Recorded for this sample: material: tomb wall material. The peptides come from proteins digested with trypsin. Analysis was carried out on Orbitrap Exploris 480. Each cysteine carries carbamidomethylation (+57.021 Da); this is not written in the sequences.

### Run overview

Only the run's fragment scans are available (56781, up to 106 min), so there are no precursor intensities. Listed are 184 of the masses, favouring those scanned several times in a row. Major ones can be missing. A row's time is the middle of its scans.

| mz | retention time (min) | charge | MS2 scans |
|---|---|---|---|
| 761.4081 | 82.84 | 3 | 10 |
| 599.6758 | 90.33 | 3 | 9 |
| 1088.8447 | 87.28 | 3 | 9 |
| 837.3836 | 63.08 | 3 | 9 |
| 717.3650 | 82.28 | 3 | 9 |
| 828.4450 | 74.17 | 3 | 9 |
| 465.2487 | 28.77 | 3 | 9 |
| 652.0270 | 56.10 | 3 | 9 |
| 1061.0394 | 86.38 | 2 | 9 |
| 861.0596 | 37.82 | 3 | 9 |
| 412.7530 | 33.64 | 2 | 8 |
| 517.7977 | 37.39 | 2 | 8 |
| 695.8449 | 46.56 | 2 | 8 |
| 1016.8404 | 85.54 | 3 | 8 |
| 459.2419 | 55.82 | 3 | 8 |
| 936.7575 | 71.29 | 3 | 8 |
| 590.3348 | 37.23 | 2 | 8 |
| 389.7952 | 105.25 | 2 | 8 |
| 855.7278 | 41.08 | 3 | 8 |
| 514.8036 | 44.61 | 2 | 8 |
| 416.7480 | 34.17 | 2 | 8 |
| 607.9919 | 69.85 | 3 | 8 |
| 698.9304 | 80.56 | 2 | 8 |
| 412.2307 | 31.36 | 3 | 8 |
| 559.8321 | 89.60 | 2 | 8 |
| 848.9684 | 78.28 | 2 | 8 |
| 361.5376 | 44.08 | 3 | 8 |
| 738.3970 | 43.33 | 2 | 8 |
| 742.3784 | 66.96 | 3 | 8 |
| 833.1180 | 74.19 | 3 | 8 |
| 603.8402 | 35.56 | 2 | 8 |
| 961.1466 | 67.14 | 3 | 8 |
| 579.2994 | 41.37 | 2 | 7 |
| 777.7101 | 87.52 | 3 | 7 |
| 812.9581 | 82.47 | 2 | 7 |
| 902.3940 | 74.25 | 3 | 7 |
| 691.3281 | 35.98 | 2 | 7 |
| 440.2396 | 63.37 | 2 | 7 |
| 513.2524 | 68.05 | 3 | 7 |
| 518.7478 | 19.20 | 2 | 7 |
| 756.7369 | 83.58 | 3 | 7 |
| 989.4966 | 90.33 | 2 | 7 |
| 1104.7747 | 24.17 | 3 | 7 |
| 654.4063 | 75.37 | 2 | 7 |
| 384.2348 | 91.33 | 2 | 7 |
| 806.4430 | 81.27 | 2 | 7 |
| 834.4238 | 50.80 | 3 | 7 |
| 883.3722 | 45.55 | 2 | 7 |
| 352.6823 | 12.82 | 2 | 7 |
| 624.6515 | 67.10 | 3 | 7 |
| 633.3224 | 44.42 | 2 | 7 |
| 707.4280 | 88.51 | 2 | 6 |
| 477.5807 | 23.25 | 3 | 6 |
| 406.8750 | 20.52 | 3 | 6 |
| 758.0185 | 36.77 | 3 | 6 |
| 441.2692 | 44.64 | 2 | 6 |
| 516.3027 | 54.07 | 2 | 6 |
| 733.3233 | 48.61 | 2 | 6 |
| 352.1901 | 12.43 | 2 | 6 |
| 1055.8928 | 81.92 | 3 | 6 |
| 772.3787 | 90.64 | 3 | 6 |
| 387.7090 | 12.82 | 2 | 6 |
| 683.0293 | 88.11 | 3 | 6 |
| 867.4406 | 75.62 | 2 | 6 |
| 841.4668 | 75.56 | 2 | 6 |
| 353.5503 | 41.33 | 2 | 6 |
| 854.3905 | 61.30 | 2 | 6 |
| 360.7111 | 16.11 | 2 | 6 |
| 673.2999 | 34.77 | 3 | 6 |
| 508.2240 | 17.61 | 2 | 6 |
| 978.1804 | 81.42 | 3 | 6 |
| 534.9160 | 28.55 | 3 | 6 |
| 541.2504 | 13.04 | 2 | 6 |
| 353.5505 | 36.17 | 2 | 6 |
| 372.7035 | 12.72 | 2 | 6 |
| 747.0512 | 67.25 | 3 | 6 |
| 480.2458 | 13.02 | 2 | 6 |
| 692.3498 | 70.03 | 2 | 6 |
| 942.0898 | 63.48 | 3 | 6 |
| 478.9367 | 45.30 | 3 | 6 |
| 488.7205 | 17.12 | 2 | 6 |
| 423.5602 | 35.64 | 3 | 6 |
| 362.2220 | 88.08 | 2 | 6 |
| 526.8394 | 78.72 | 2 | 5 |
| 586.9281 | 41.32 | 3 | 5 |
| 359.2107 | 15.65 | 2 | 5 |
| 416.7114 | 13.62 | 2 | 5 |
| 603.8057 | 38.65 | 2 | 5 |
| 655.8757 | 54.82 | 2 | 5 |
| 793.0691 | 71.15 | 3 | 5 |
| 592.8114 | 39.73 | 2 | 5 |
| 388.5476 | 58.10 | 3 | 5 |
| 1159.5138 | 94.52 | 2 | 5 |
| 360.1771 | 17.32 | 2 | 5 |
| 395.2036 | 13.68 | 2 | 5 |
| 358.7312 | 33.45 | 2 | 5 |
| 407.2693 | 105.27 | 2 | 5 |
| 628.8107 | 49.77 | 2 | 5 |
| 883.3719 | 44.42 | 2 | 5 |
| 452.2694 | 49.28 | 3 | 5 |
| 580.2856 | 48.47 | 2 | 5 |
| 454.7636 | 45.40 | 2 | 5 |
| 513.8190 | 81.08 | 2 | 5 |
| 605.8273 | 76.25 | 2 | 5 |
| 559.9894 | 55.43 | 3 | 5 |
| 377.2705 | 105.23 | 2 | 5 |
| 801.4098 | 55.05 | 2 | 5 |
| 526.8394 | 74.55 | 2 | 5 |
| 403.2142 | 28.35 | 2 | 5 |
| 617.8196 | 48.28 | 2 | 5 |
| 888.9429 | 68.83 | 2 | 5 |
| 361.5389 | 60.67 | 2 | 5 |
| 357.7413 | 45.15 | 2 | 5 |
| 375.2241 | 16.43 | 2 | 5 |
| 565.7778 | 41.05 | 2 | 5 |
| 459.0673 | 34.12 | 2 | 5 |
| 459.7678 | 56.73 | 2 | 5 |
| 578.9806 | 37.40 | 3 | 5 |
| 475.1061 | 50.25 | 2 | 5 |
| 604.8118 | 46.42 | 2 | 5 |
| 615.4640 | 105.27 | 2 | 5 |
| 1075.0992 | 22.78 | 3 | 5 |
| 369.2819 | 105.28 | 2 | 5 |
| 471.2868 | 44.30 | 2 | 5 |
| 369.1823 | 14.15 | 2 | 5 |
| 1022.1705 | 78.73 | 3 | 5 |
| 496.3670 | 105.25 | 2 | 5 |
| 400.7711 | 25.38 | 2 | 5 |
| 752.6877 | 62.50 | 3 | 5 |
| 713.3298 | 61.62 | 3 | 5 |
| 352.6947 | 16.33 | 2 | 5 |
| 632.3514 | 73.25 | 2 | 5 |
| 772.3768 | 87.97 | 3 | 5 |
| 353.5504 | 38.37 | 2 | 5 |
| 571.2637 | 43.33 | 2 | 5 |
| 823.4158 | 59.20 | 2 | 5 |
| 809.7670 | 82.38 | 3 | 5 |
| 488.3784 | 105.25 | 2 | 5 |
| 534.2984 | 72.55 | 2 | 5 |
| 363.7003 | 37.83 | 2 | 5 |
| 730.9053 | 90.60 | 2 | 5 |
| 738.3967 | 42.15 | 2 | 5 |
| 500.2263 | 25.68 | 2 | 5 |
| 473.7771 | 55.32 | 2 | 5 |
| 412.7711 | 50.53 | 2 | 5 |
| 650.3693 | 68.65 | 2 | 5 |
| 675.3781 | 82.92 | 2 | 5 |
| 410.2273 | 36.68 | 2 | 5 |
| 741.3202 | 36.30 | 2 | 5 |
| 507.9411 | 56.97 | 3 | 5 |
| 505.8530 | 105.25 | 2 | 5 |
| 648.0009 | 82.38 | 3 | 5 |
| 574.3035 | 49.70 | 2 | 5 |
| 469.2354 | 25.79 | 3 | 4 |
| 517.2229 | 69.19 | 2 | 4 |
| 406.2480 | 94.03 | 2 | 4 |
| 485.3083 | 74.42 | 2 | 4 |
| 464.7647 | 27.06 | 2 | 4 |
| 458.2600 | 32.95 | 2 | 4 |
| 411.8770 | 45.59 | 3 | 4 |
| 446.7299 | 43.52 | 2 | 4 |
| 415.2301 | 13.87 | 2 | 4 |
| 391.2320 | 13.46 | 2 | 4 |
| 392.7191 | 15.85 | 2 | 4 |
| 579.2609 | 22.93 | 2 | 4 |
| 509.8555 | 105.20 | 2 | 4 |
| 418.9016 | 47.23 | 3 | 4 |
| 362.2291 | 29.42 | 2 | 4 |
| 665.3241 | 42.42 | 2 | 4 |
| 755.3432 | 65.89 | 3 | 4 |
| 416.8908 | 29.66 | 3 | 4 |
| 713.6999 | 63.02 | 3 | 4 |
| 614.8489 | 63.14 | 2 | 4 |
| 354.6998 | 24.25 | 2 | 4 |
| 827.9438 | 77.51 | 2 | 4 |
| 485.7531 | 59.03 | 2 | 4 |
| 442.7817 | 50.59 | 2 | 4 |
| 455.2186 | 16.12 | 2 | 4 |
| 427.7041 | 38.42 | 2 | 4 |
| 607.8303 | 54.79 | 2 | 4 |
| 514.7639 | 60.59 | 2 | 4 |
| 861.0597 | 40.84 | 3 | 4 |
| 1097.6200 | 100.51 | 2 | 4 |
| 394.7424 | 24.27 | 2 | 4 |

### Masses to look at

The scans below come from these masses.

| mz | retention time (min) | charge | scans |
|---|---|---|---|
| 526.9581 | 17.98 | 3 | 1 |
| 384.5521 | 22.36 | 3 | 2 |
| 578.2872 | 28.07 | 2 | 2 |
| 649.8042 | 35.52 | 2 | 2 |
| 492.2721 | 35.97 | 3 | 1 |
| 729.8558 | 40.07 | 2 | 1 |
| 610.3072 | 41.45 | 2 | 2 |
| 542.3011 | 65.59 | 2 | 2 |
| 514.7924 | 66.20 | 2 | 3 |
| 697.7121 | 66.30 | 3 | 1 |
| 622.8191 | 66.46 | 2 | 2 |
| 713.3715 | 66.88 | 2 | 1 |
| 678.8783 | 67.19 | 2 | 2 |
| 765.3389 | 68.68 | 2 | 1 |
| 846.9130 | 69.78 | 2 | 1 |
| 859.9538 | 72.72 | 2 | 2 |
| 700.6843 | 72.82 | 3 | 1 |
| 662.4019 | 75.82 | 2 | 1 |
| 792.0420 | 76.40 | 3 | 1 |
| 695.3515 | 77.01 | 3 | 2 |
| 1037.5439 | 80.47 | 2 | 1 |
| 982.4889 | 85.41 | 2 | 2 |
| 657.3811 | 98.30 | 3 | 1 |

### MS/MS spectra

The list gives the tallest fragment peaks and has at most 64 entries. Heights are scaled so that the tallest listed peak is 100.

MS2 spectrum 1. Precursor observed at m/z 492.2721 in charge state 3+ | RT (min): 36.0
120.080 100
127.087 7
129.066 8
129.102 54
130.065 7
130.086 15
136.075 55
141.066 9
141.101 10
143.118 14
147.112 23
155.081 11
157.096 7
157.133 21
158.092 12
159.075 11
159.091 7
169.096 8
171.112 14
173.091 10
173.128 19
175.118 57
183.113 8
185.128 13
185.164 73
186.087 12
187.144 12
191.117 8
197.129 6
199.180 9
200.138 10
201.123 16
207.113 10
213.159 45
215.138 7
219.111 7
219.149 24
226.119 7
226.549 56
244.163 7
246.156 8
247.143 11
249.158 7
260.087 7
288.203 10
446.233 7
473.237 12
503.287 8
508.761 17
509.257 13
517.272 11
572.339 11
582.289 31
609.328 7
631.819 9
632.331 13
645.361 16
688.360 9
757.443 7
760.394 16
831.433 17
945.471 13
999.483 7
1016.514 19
Assignment: VLVFANADKAEAAR, probability 0.99
Ion assignments:
- 120.080: imm(F)
- 158.092: y1-NH3
- 175.118: y1
- 185.164: a2
- 186.087: int AN
- 191.117: int FA-CO
- 200.138: int KA
- 213.159: b2
- 219.111: int FA
- 219.149: int VF-CO
- 246.156: y2
- 247.143: int VF
- 446.233: y4
- 473.237: y9²⁺
- 508.761: y10²⁺
- 517.272: y5
- 582.289: y11²⁺
- 631.819: y12²⁺
- 645.361: y6
- 688.360: y13²⁺
- 760.394: y7
- 831.433: y8
- 945.471: y9
- 999.483: y10-NH3
- 1016.514: y10

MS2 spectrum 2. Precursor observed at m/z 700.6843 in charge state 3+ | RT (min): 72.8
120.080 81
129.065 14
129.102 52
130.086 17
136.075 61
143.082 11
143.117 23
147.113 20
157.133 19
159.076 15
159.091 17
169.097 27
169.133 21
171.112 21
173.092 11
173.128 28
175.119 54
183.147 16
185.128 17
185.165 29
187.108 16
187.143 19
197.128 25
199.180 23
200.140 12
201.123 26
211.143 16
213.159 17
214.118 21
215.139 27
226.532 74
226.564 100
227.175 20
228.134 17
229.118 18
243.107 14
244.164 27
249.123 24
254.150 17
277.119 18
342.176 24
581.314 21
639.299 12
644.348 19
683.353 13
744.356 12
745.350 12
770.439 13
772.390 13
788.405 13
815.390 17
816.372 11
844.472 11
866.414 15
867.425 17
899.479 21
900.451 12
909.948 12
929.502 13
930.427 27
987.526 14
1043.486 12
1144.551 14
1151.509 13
Assignment: VNQIGTLTETLDAVDM[Oxidation]AHR, probability 0.90
Ion assignments:
- 175.119: y1
- 214.118: b2
- 342.176: b3
- 744.356: y6
- 815.390: y7
- 866.414: y8-CH4SO
- 930.427: y8
- 1043.486: y9
- 1144.551: y10

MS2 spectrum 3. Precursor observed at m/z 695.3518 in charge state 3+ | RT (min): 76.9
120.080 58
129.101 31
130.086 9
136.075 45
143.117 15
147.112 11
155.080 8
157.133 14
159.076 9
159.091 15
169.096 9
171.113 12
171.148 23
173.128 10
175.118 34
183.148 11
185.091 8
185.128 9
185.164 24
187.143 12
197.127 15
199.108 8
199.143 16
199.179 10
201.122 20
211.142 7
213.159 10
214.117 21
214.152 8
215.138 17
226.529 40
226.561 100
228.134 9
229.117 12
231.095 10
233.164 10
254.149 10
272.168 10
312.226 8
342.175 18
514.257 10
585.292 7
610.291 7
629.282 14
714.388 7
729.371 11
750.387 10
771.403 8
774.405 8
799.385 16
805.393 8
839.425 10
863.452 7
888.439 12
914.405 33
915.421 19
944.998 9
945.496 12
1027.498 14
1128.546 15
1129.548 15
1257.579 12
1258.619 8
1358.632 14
Against scan 2, the neutral mass is about 16.00 Da lighter. Shared peaks include scan 2's b2, b3 and y1. Moved by the same mass: scan 2's y7 to 799.385, y9 to 1027.498, y10 to 1128.546.
Assignment: VNQIGTLTETLDAVDMAHR, probability 0.99
Ion assignments:
- 175.118: y1
- 214.117: b2
- 342.175: b3
- 514.257: y4
- 629.282: y5
- 799.385: y7
- 914.405: y8
- 1027.498: y9
- 1128.546: y10
- 1129.548: y10 M+1
- 1257.579: y11
- 1358.632: y12

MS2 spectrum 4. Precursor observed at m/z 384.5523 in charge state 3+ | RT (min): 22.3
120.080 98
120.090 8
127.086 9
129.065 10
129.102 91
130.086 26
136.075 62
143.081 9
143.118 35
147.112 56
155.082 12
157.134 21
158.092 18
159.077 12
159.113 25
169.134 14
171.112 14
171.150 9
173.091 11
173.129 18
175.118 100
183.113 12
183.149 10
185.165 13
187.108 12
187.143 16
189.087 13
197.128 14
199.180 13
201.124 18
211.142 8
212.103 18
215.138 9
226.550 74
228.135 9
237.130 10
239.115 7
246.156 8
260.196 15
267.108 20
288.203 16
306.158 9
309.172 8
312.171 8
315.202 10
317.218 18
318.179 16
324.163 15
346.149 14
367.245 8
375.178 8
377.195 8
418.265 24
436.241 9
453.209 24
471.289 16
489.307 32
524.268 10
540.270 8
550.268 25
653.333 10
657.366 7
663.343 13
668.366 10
Assignment: SVHEPLATGIK, probability 0.99
Ion assignments:
- 129.102: y1-H2O
- 130.086: y1-NH3
- 147.112: y1
- 159.113: y3²⁺
- 187.108: b2
- 201.124: y4-NH3²⁺
- 260.196: y2
- 306.158: b3-H2O
- 317.218: y3
- 324.163: b3
- 418.265: y4
- 453.209: b4
- 471.289: y5-H2O
- 489.307: y5
- 550.268: b5
- 663.343: b6

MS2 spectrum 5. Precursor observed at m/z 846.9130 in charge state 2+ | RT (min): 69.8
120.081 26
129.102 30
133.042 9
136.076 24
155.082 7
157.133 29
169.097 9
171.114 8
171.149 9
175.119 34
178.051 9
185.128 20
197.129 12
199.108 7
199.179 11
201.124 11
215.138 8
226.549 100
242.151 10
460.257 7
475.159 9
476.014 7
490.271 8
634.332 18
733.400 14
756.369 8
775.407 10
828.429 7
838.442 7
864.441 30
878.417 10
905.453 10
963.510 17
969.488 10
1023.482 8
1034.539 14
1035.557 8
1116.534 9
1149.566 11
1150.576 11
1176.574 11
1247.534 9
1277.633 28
Assignment: AIACGADAVMVGSPFAR, probability 0.99
Ion assignments:
- 120.081: imm(F)
- 133.042: imm(C(cam))
- 157.133: a2
- 175.119: y1
- 185.128: b2
- 634.332: y6
- 733.400: y7
- 864.441: y8
- 963.510: y9
- 1034.539: y10
- 1116.534: b12
- 1149.566: y11
- 1150.576: y11 M+1
- 1277.633: y13

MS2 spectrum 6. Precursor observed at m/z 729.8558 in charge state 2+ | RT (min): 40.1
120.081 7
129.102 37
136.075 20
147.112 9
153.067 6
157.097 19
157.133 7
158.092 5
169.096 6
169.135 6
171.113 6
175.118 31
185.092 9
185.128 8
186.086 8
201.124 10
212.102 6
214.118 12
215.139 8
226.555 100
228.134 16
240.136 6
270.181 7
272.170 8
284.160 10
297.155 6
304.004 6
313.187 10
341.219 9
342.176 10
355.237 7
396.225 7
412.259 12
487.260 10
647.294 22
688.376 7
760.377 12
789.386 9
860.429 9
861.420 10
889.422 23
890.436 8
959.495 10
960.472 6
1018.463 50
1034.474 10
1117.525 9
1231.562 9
Assignment: GVANVEEICGASPR, probability 0.99
Ion assignments:
- 129.102: a2
- 157.097: b2
- 158.092: y1-NH3
- 171.113: int VA
- 175.118: y1
- 185.092: int SP
- 186.086: int AN
- 214.118: int NV
- 228.134: b3
- 272.170: y2
- 342.176: b4
- 487.260: y5
- 647.294: y6
- 760.377: y7
- 889.422: y8
- 1018.463: y9
- 1117.525: y10
- 1231.562: y11

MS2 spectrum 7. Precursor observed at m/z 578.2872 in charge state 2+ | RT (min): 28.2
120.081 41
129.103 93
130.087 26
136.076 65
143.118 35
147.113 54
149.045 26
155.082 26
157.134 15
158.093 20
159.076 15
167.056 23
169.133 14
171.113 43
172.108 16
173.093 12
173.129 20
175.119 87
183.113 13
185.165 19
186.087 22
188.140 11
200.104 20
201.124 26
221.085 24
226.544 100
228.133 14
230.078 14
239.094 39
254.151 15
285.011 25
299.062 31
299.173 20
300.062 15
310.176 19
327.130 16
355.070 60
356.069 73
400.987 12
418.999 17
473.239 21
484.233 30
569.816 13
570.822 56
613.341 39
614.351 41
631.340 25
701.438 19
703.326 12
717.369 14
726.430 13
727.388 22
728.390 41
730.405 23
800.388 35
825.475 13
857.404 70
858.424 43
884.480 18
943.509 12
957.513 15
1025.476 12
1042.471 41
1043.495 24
Assignment: LGQGPTEYYK, probability 0.99
Ion assignments:
- 129.103: y1-H2O
- 130.087: y1-NH3
- 136.076: imm(Y)
- 143.118: a2
- 147.113: y1
- 171.113: b2
- 299.173: b3
- 310.176: y2
- 473.239: y3
- 484.233: y8-H2O²⁺
- 703.326: y5
- 800.388: y6
- 857.404: y7
- 1025.476: y9-NH3
- 1042.471: y9

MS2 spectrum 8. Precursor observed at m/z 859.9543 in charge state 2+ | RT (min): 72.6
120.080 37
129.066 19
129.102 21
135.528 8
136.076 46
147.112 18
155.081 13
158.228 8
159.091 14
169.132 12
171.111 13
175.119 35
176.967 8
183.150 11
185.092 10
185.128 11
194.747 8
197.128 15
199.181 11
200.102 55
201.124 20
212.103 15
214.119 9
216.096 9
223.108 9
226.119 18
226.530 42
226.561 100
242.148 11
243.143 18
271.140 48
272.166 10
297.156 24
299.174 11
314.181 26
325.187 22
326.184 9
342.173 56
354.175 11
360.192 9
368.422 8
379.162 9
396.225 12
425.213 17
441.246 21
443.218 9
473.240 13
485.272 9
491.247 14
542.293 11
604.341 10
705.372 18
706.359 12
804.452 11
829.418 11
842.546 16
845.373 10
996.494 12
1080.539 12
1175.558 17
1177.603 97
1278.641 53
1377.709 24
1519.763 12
Assignment: AGAAAVTPFEVTISDAAK, probability 0.99
Ion assignments:
- 120.080: imm(F)
- 129.066: b2
- 129.102: y1-H2O
- 147.112: y1
- 171.111: int AV
- 200.102: b3
- 201.124: y2-NH3
- 214.119: int AAA
- 242.148: int AAV
- 243.143: a4
- 271.140: b4
- 314.181: a5
- 342.173: b5
- 441.246: b6
- 473.240: y5-H2O
- 491.247: y5
- 542.293: b7
- 604.341: y6
- 705.372: y7
- 804.452: y8
- 1080.539: y10
- 1177.603: y11
- 1278.641: y12
- 1377.709: y13

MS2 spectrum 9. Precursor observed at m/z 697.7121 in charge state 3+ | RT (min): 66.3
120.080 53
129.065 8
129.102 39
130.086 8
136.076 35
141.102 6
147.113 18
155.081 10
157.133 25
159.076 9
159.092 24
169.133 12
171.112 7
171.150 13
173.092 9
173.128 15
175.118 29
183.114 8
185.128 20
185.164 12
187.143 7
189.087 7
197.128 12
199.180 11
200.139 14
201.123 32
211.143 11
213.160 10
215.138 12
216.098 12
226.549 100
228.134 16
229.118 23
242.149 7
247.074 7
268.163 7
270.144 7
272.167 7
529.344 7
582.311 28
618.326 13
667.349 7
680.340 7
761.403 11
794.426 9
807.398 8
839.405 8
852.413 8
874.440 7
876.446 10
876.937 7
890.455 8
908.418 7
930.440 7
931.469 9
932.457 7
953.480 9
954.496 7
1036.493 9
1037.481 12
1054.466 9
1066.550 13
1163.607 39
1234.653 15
Assignment: LASQGLSTVAPGDHLDQLIR, probability 0.90
Ion assignments:
- 157.133: a2
- 175.118: y1
- 185.128: b2
- 529.344: y4
- 582.311: y10²⁺
- 761.403: y14²⁺
- 1163.607: y10
- 1234.653: y11

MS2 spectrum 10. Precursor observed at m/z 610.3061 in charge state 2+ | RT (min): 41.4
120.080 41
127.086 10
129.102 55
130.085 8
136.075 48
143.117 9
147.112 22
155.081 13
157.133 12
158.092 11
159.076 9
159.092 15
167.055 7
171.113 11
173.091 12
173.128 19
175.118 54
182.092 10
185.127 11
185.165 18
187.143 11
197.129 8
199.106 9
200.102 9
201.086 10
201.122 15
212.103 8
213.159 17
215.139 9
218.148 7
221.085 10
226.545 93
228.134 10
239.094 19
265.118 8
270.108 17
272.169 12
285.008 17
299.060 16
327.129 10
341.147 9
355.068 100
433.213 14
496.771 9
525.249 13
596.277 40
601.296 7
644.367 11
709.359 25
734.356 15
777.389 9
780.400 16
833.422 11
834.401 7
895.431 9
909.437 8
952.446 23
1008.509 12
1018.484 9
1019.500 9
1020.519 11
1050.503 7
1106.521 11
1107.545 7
Assignment: IGPGDAIYGGGSR, probability 0.99
Ion assignments:
- 136.075: imm(Y)
- 143.117: a2
- 158.092: y1-NH3
- 171.113: b2
- 175.118: y1
- 212.103: int GPG
- 270.108: int PGD
- 327.129: int GPGD
- 341.147: int PGDA
- 433.213: y5
- 525.249: y11²⁺
- 596.277: y6
- 601.296: precursor-H2O²⁺
- 709.359: y7
- 780.400: y8
- 895.431: y9
- 952.446: y10
- 1106.521: y12

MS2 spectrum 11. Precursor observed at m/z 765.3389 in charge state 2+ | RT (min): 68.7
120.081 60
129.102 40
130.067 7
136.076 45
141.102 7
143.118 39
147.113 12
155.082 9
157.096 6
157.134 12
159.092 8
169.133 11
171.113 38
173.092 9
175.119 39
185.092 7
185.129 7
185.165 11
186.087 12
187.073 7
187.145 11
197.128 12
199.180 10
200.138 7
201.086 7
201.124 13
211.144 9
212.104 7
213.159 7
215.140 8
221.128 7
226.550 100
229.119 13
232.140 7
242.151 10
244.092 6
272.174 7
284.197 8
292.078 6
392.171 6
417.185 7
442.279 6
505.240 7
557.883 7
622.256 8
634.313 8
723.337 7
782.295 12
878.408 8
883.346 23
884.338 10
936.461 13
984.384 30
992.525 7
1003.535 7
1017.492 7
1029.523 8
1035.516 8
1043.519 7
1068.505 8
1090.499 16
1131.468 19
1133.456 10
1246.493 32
Assignment: GILDFTTCTECGR, probability 0.99
Ion assignments:
- 120.081: imm(F)
- 143.118: a2
- 171.113: b2
- 175.119: y1
- 232.140: y2
- 284.197: b3
- 392.171: y3
- 622.256: y5
- 782.295: y6
- 883.346: y7
- 984.384: y8
- 1131.468: y9
- 1246.493: y10

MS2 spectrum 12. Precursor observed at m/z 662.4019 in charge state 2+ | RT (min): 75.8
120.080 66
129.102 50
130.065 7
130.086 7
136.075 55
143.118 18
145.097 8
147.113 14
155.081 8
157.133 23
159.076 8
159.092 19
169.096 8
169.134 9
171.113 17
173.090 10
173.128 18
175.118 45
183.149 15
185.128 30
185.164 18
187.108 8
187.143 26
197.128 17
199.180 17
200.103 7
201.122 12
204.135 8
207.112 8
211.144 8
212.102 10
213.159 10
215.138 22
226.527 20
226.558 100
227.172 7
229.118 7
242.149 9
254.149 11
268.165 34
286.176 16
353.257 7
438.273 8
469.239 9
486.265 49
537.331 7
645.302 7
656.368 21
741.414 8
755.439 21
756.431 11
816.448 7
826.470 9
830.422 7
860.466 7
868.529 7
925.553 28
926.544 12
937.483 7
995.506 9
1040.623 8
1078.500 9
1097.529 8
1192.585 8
Assignment: ALTIGIVGLPNAGK, probability 0.99
Ion assignments:
- 129.102: y1-H2O
- 130.086: y1-NH3
- 147.113: y1
- 157.133: a2
- 185.128: b2
- 187.108: y2-NH3
- 204.135: y2
- 268.165: b3-H2O
- 286.176: b3
- 438.273: b5-H2O
- 469.239: y5-NH3
- 486.265: y5
- 656.368: y7
- 755.439: y8
- 868.529: y9
- 925.553: y10

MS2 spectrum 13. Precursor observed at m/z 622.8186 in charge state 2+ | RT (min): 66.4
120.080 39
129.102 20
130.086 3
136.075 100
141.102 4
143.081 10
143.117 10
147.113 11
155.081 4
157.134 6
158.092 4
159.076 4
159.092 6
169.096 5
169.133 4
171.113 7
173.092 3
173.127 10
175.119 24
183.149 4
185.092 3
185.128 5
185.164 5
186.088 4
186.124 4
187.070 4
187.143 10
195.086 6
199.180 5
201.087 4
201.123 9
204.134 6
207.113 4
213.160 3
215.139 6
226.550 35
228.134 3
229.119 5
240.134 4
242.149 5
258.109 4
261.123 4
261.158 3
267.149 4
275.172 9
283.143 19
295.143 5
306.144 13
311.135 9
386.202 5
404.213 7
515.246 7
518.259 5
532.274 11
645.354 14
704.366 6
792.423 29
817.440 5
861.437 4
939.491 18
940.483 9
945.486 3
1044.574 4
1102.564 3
Assignment: AAYFFIQEAGK, probability 0.99
Ion assignments:
- 120.080: imm(F)
- 129.102: y1-H2O
- 130.086: y1-NH3
- 136.075: imm(Y)
- 143.081: b2
- 147.113: y1
- 173.092: int EA-CO
- 186.124: y2-H2O
- 201.087: int EA
- 204.134: y2
- 242.149: int IQ
- 258.109: int QE
- 261.158: int FI
- 267.149: int FF-CO
- 275.172: y3
- 283.143: int YF-CO
- 295.143: int FF
- 306.144: b3
- 311.135: int YF
- 386.202: y4-H2O
- 404.213: y4
- 515.246: y5-NH3
- 518.259: int FIQE
- 532.274: y5
- 645.354: y6
- 792.423: y7
- 939.491: y8

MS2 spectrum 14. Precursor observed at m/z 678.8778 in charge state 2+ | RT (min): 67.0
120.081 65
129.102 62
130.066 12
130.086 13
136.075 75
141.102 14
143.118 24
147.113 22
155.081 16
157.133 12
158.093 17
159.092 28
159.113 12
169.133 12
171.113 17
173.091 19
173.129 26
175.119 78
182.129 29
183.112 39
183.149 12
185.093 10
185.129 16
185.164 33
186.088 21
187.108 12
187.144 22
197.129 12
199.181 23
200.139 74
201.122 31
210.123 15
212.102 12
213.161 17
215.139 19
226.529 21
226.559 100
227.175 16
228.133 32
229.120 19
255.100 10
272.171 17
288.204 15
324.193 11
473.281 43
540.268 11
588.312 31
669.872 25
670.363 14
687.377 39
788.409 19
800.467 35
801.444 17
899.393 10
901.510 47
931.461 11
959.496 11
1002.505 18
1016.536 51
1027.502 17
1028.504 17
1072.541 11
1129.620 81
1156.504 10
Assignment: QVLDTLVDAGVAR, probability 0.99
Ion assignments:
- 158.093: y1-NH3
- 175.119: y1
- 200.139: a2
- 210.123: b2-H2O
- 228.133: b2
- 324.193: b3-NH3
- 473.281: y5
- 540.268: b5-NH3
- 588.312: y6
- 669.872: precursor-H2O²⁺
- 670.363: precursor-NH3²⁺
- 687.377: y7
- 800.467: y8
- 901.510: y9
- 1016.536: y10
- 1129.620: y11

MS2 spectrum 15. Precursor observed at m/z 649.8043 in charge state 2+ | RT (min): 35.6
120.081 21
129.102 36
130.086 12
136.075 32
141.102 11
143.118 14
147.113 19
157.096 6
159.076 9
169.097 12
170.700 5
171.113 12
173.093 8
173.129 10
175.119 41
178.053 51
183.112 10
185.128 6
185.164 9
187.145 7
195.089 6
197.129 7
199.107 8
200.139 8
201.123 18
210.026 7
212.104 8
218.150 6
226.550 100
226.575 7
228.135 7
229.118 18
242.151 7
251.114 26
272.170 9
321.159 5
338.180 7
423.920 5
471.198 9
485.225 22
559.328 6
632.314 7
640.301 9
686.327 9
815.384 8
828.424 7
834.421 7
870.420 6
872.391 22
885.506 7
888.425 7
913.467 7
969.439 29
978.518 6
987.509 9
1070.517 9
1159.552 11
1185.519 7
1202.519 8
Assignment: IDTPGEANYYR, probability 0.99
Ion assignments:
- 136.075: imm(Y)
- 175.119: y1
- 201.123: a2
- 229.118: b2
- 321.159: y2-NH3
- 338.180: y2
- 485.225: y8²⁺
- 686.327: y5
- 872.391: y7
- 969.439: y8
- 1185.519: y10

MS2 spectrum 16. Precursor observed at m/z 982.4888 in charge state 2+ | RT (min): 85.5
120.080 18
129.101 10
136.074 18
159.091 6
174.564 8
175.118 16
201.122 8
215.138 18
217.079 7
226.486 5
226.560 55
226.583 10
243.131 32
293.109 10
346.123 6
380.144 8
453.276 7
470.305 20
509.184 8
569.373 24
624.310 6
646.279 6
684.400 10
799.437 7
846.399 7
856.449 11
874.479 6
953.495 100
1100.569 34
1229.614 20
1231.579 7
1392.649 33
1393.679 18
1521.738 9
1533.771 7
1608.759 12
Assignment: ELLSEYEFPGDDVPVVR, probability 0.99
Ion assignments:
- 120.080: imm(F)
- 136.074: imm(Y)
- 175.118: y1
- 201.122: int LS
- 215.138: a2
- 217.079: int SE
- 243.131: b2
- 380.144: int SEY
- 453.276: y4-NH3
- 470.305: y4
- 509.184: int SEYE
- 569.373: y5
- 684.400: y6
- 799.437: y7
- 846.399: b7-H2O
- 856.449: y8
- 953.495: y9
- 1100.569: y10
- 1229.614: y11
- 1521.738: y13
- 1608.759: y14

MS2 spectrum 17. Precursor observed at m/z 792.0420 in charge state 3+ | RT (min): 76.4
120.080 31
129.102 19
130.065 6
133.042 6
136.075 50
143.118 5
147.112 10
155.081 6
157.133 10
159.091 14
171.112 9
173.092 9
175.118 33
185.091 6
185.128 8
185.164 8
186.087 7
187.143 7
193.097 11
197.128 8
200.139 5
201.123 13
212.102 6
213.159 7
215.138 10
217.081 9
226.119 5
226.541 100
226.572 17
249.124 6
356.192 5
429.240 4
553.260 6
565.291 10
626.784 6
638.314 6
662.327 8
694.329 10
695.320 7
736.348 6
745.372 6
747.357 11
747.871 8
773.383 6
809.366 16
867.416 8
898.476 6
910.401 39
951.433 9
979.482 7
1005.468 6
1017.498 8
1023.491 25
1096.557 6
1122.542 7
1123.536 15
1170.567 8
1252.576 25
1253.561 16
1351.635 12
Assignment: GYYNRPEATAEVLTEDGWFR, probability 0.90
Ion assignments:
- 120.080: imm(F)
- 136.075: imm(Y)
- 155.081: int AT-H2O
- 159.091: imm(W)
- 173.092: int AT
- 175.118: y1
- 185.164: int VL-CO
- 187.143: int LT-CO
- 193.097: a2
- 197.128: int LT-H2O
- 213.159: int VL
- 215.138: int LT
- 553.260: b10-H2O²⁺
- 565.291: y4
- 626.784: b11²⁺
- 747.871: y13²⁺
- 809.366: y6
- 910.401: y7
- 951.433: b8
- 1005.468: y8-H2O
- 1023.491: y8
- 1122.542: y9
- 1123.536: b10
- 1252.576: b11
- 1351.635: b12

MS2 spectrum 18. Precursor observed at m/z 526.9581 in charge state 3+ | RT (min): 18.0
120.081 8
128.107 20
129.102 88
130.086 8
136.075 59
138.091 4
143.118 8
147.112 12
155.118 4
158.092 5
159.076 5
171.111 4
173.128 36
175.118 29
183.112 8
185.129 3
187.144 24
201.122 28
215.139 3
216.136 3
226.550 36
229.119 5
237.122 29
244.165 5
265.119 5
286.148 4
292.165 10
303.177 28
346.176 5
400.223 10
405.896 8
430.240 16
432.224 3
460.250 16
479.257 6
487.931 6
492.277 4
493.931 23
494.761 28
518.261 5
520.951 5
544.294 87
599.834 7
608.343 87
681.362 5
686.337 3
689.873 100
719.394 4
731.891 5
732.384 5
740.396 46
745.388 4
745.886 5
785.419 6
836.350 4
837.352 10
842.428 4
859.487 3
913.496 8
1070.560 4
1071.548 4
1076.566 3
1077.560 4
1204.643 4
Assignment: VTYKVEATRVEQR, probability 0.99
Ion assignments:
- 136.075: imm(Y)
- 158.092: y1-NH3
- 173.128: a2
- 175.118: y1
- 183.112: b2-H2O
- 201.122: b2
- 229.119: int VE
- 237.122: int TY-CO
- 265.119: int TY
- 286.148: y2-NH3
- 292.165: int YK
- 303.177: y2
- 346.176: b3-H2O
- 405.896: y10³⁺
- 430.240: y7²⁺
- 460.250: y11³⁺
- 492.277: b4
- 493.931: y12³⁺
- 494.761: y8²⁺
- 520.951: precursor-H2O³⁺
- 544.294: y9²⁺
- 599.834: y10-NH3²⁺
- 608.343: y10²⁺
- 681.362: y11-NH3²⁺
- 689.873: y11²⁺
- 731.891: y12-NH3²⁺
- 740.396: y12²⁺
- 1070.560: y9-NH3

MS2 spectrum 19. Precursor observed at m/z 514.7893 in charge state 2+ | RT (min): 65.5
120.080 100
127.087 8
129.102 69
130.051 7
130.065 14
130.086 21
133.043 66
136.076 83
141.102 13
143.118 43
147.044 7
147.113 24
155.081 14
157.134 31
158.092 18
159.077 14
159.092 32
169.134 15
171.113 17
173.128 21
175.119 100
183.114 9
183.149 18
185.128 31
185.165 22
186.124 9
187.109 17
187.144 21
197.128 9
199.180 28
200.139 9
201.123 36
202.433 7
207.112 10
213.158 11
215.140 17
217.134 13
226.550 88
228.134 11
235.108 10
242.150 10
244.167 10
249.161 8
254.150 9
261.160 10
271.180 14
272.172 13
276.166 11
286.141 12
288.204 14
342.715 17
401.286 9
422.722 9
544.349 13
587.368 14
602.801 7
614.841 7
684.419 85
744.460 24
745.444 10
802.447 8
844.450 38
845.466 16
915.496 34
Assignment: IACPWLIR, probability 0.99
Ion assignments:
- 133.043: imm(C(cam))
- 157.134: a2
- 158.092: y1-NH3
- 159.092: imm(W)
- 175.119: y1
- 185.128: b2
- 271.180: y2-NH3
- 288.204: y2
- 342.715: y5²⁺
- 401.286: y3
- 422.722: y6²⁺
- 587.368: y4
- 684.419: y5
- 844.450: y6
- 915.496: y7

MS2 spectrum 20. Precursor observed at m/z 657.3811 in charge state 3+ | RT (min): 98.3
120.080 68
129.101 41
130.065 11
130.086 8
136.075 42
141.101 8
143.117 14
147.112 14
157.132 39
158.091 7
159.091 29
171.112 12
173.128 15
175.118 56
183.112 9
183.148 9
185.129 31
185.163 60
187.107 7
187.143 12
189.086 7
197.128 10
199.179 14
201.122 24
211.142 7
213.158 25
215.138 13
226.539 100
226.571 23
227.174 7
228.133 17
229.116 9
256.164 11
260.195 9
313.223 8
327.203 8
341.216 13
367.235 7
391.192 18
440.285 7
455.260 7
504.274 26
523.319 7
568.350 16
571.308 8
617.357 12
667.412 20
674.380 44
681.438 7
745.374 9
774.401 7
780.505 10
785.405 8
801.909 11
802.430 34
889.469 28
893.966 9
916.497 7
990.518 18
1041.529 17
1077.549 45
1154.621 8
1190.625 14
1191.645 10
Assignment: VLGGLGVAIISTSQGLLTDR, probability 0.99
Ion assignments:
- 158.091: y1-NH3
- 175.118: y1
- 185.163: a2
- 213.158: b2
- 228.133: int LGG
- 327.203: b4
- 341.216: int LGGL
- 391.192: y3
- 440.285: b5
- 504.274: y4
- 617.357: y5
- 667.412: b8
- 674.380: y6
- 785.405: y7-NH3
- 802.430: y7
- 889.469: y8
- 990.518: y9
- 1077.549: y10
- 1190.625: y11

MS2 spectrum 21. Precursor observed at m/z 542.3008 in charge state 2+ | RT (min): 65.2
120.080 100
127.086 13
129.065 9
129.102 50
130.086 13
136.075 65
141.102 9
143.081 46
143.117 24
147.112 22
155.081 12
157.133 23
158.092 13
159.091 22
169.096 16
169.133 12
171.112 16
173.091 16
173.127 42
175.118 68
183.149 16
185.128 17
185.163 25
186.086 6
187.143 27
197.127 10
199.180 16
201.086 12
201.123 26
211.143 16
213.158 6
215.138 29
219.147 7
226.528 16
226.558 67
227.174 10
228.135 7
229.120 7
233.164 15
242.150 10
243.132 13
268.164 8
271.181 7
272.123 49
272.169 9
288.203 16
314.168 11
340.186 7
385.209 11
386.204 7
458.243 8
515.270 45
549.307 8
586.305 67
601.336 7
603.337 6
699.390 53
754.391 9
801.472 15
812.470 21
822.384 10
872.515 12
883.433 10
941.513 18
Assignment: AAELLAGPWR, probability 0.99
Ion assignments:
- 143.081: b2
- 158.092: y1-NH3
- 159.091: imm(W)
- 175.118: y1
- 242.150: int LAG
- 272.123: b3
- 314.168: int AEL
- 385.209: b4
- 458.243: y3
- 515.270: y4
- 586.305: y5
- 699.390: y6
- 812.470: y7
- 941.513: y8

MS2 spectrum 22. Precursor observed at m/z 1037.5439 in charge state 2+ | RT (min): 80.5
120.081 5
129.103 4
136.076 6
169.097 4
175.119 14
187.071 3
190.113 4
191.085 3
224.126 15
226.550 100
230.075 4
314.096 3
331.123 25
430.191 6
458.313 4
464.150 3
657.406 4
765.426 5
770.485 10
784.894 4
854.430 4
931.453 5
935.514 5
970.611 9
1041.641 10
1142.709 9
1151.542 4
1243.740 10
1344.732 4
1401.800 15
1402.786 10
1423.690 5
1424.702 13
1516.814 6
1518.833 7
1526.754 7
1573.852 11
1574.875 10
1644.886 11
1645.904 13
Assignment: TNDVAGDGTTTATVLAQALVR, probability 0.99
Ion assignments:
- 175.119: y1
- 230.075: int GDG
- 314.096: b3-NH3
- 331.123: b3
- 430.191: b4
- 458.313: y4
- 657.406: y6
- 770.485: y7
- 970.611: y9
- 1041.641: y10
- 1142.709: y11
- 1243.740: y12
- 1401.800: y14
- 1516.814: y15
- 1573.852: y16
- 1644.886: y17

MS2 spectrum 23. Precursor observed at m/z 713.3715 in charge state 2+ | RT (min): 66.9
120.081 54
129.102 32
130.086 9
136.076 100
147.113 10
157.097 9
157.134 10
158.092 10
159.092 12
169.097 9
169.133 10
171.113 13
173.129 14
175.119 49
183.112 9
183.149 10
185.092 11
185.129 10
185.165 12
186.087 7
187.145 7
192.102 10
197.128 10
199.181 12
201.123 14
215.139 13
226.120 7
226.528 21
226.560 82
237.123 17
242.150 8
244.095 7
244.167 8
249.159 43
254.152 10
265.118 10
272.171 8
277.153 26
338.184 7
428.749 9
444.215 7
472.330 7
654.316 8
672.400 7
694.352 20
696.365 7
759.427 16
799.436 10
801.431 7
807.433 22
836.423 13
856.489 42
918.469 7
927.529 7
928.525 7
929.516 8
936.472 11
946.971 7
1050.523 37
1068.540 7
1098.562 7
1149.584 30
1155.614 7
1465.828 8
Assignment: YLVNEIQEVYR, probability 0.99
Ion assignments:
- 136.076: imm(Y)
- 158.092: y1-NH3
- 175.119: y1
- 249.159: a2
- 277.153: b2
- 338.184: y2
- 694.352: y5
- 807.433: y6
- 918.469: y7-H2O
- 936.472: y7
- 1050.523: y8
- 1149.584: y9

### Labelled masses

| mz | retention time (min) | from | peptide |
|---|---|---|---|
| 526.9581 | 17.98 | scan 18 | VTYKVEATRVEQR |
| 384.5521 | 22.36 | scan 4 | SVHEPLATGIK |
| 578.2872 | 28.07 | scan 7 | LGQGPTEYYK |
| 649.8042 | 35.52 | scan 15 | IDTPGEANYYR |
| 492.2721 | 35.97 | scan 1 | VLVFANADKAEAAR |
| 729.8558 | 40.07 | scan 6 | GVANVEEICGASPR |
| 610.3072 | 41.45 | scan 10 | IGPGDAIYGGGSR |
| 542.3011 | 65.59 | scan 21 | AAELLAGPWR |
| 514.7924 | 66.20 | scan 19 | IACPWLIR |
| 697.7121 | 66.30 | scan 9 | LASQGLSTVAPGDHLDQLIR |
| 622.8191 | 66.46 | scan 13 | AAYFFIQEAGK |
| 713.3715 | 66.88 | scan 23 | YLVNEIQEVYR |
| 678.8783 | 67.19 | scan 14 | QVLDTLVDAGVAR |
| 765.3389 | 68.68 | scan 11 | GILDFTTCTECGR |
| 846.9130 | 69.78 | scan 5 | AIACGADAVMVGSPFAR |
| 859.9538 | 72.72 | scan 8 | AGAAAVTPFEVTISDAAK |
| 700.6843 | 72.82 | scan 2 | VNQIGTLTETLDAVDM[Oxidation]AHR |
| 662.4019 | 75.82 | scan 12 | ALTIGIVGLPNAGK |
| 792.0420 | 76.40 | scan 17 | GYYNRPEATAEVLTEDGWFR |
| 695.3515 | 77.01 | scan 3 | VNQIGTLTETLDAVDMAHR |
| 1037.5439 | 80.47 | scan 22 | TNDVAGDGTTTATVLAQALVR |
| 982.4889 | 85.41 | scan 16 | ELLSEYEFPGDDVPVVR |
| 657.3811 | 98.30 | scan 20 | VLGGLGVAIISTSQGLLTDR |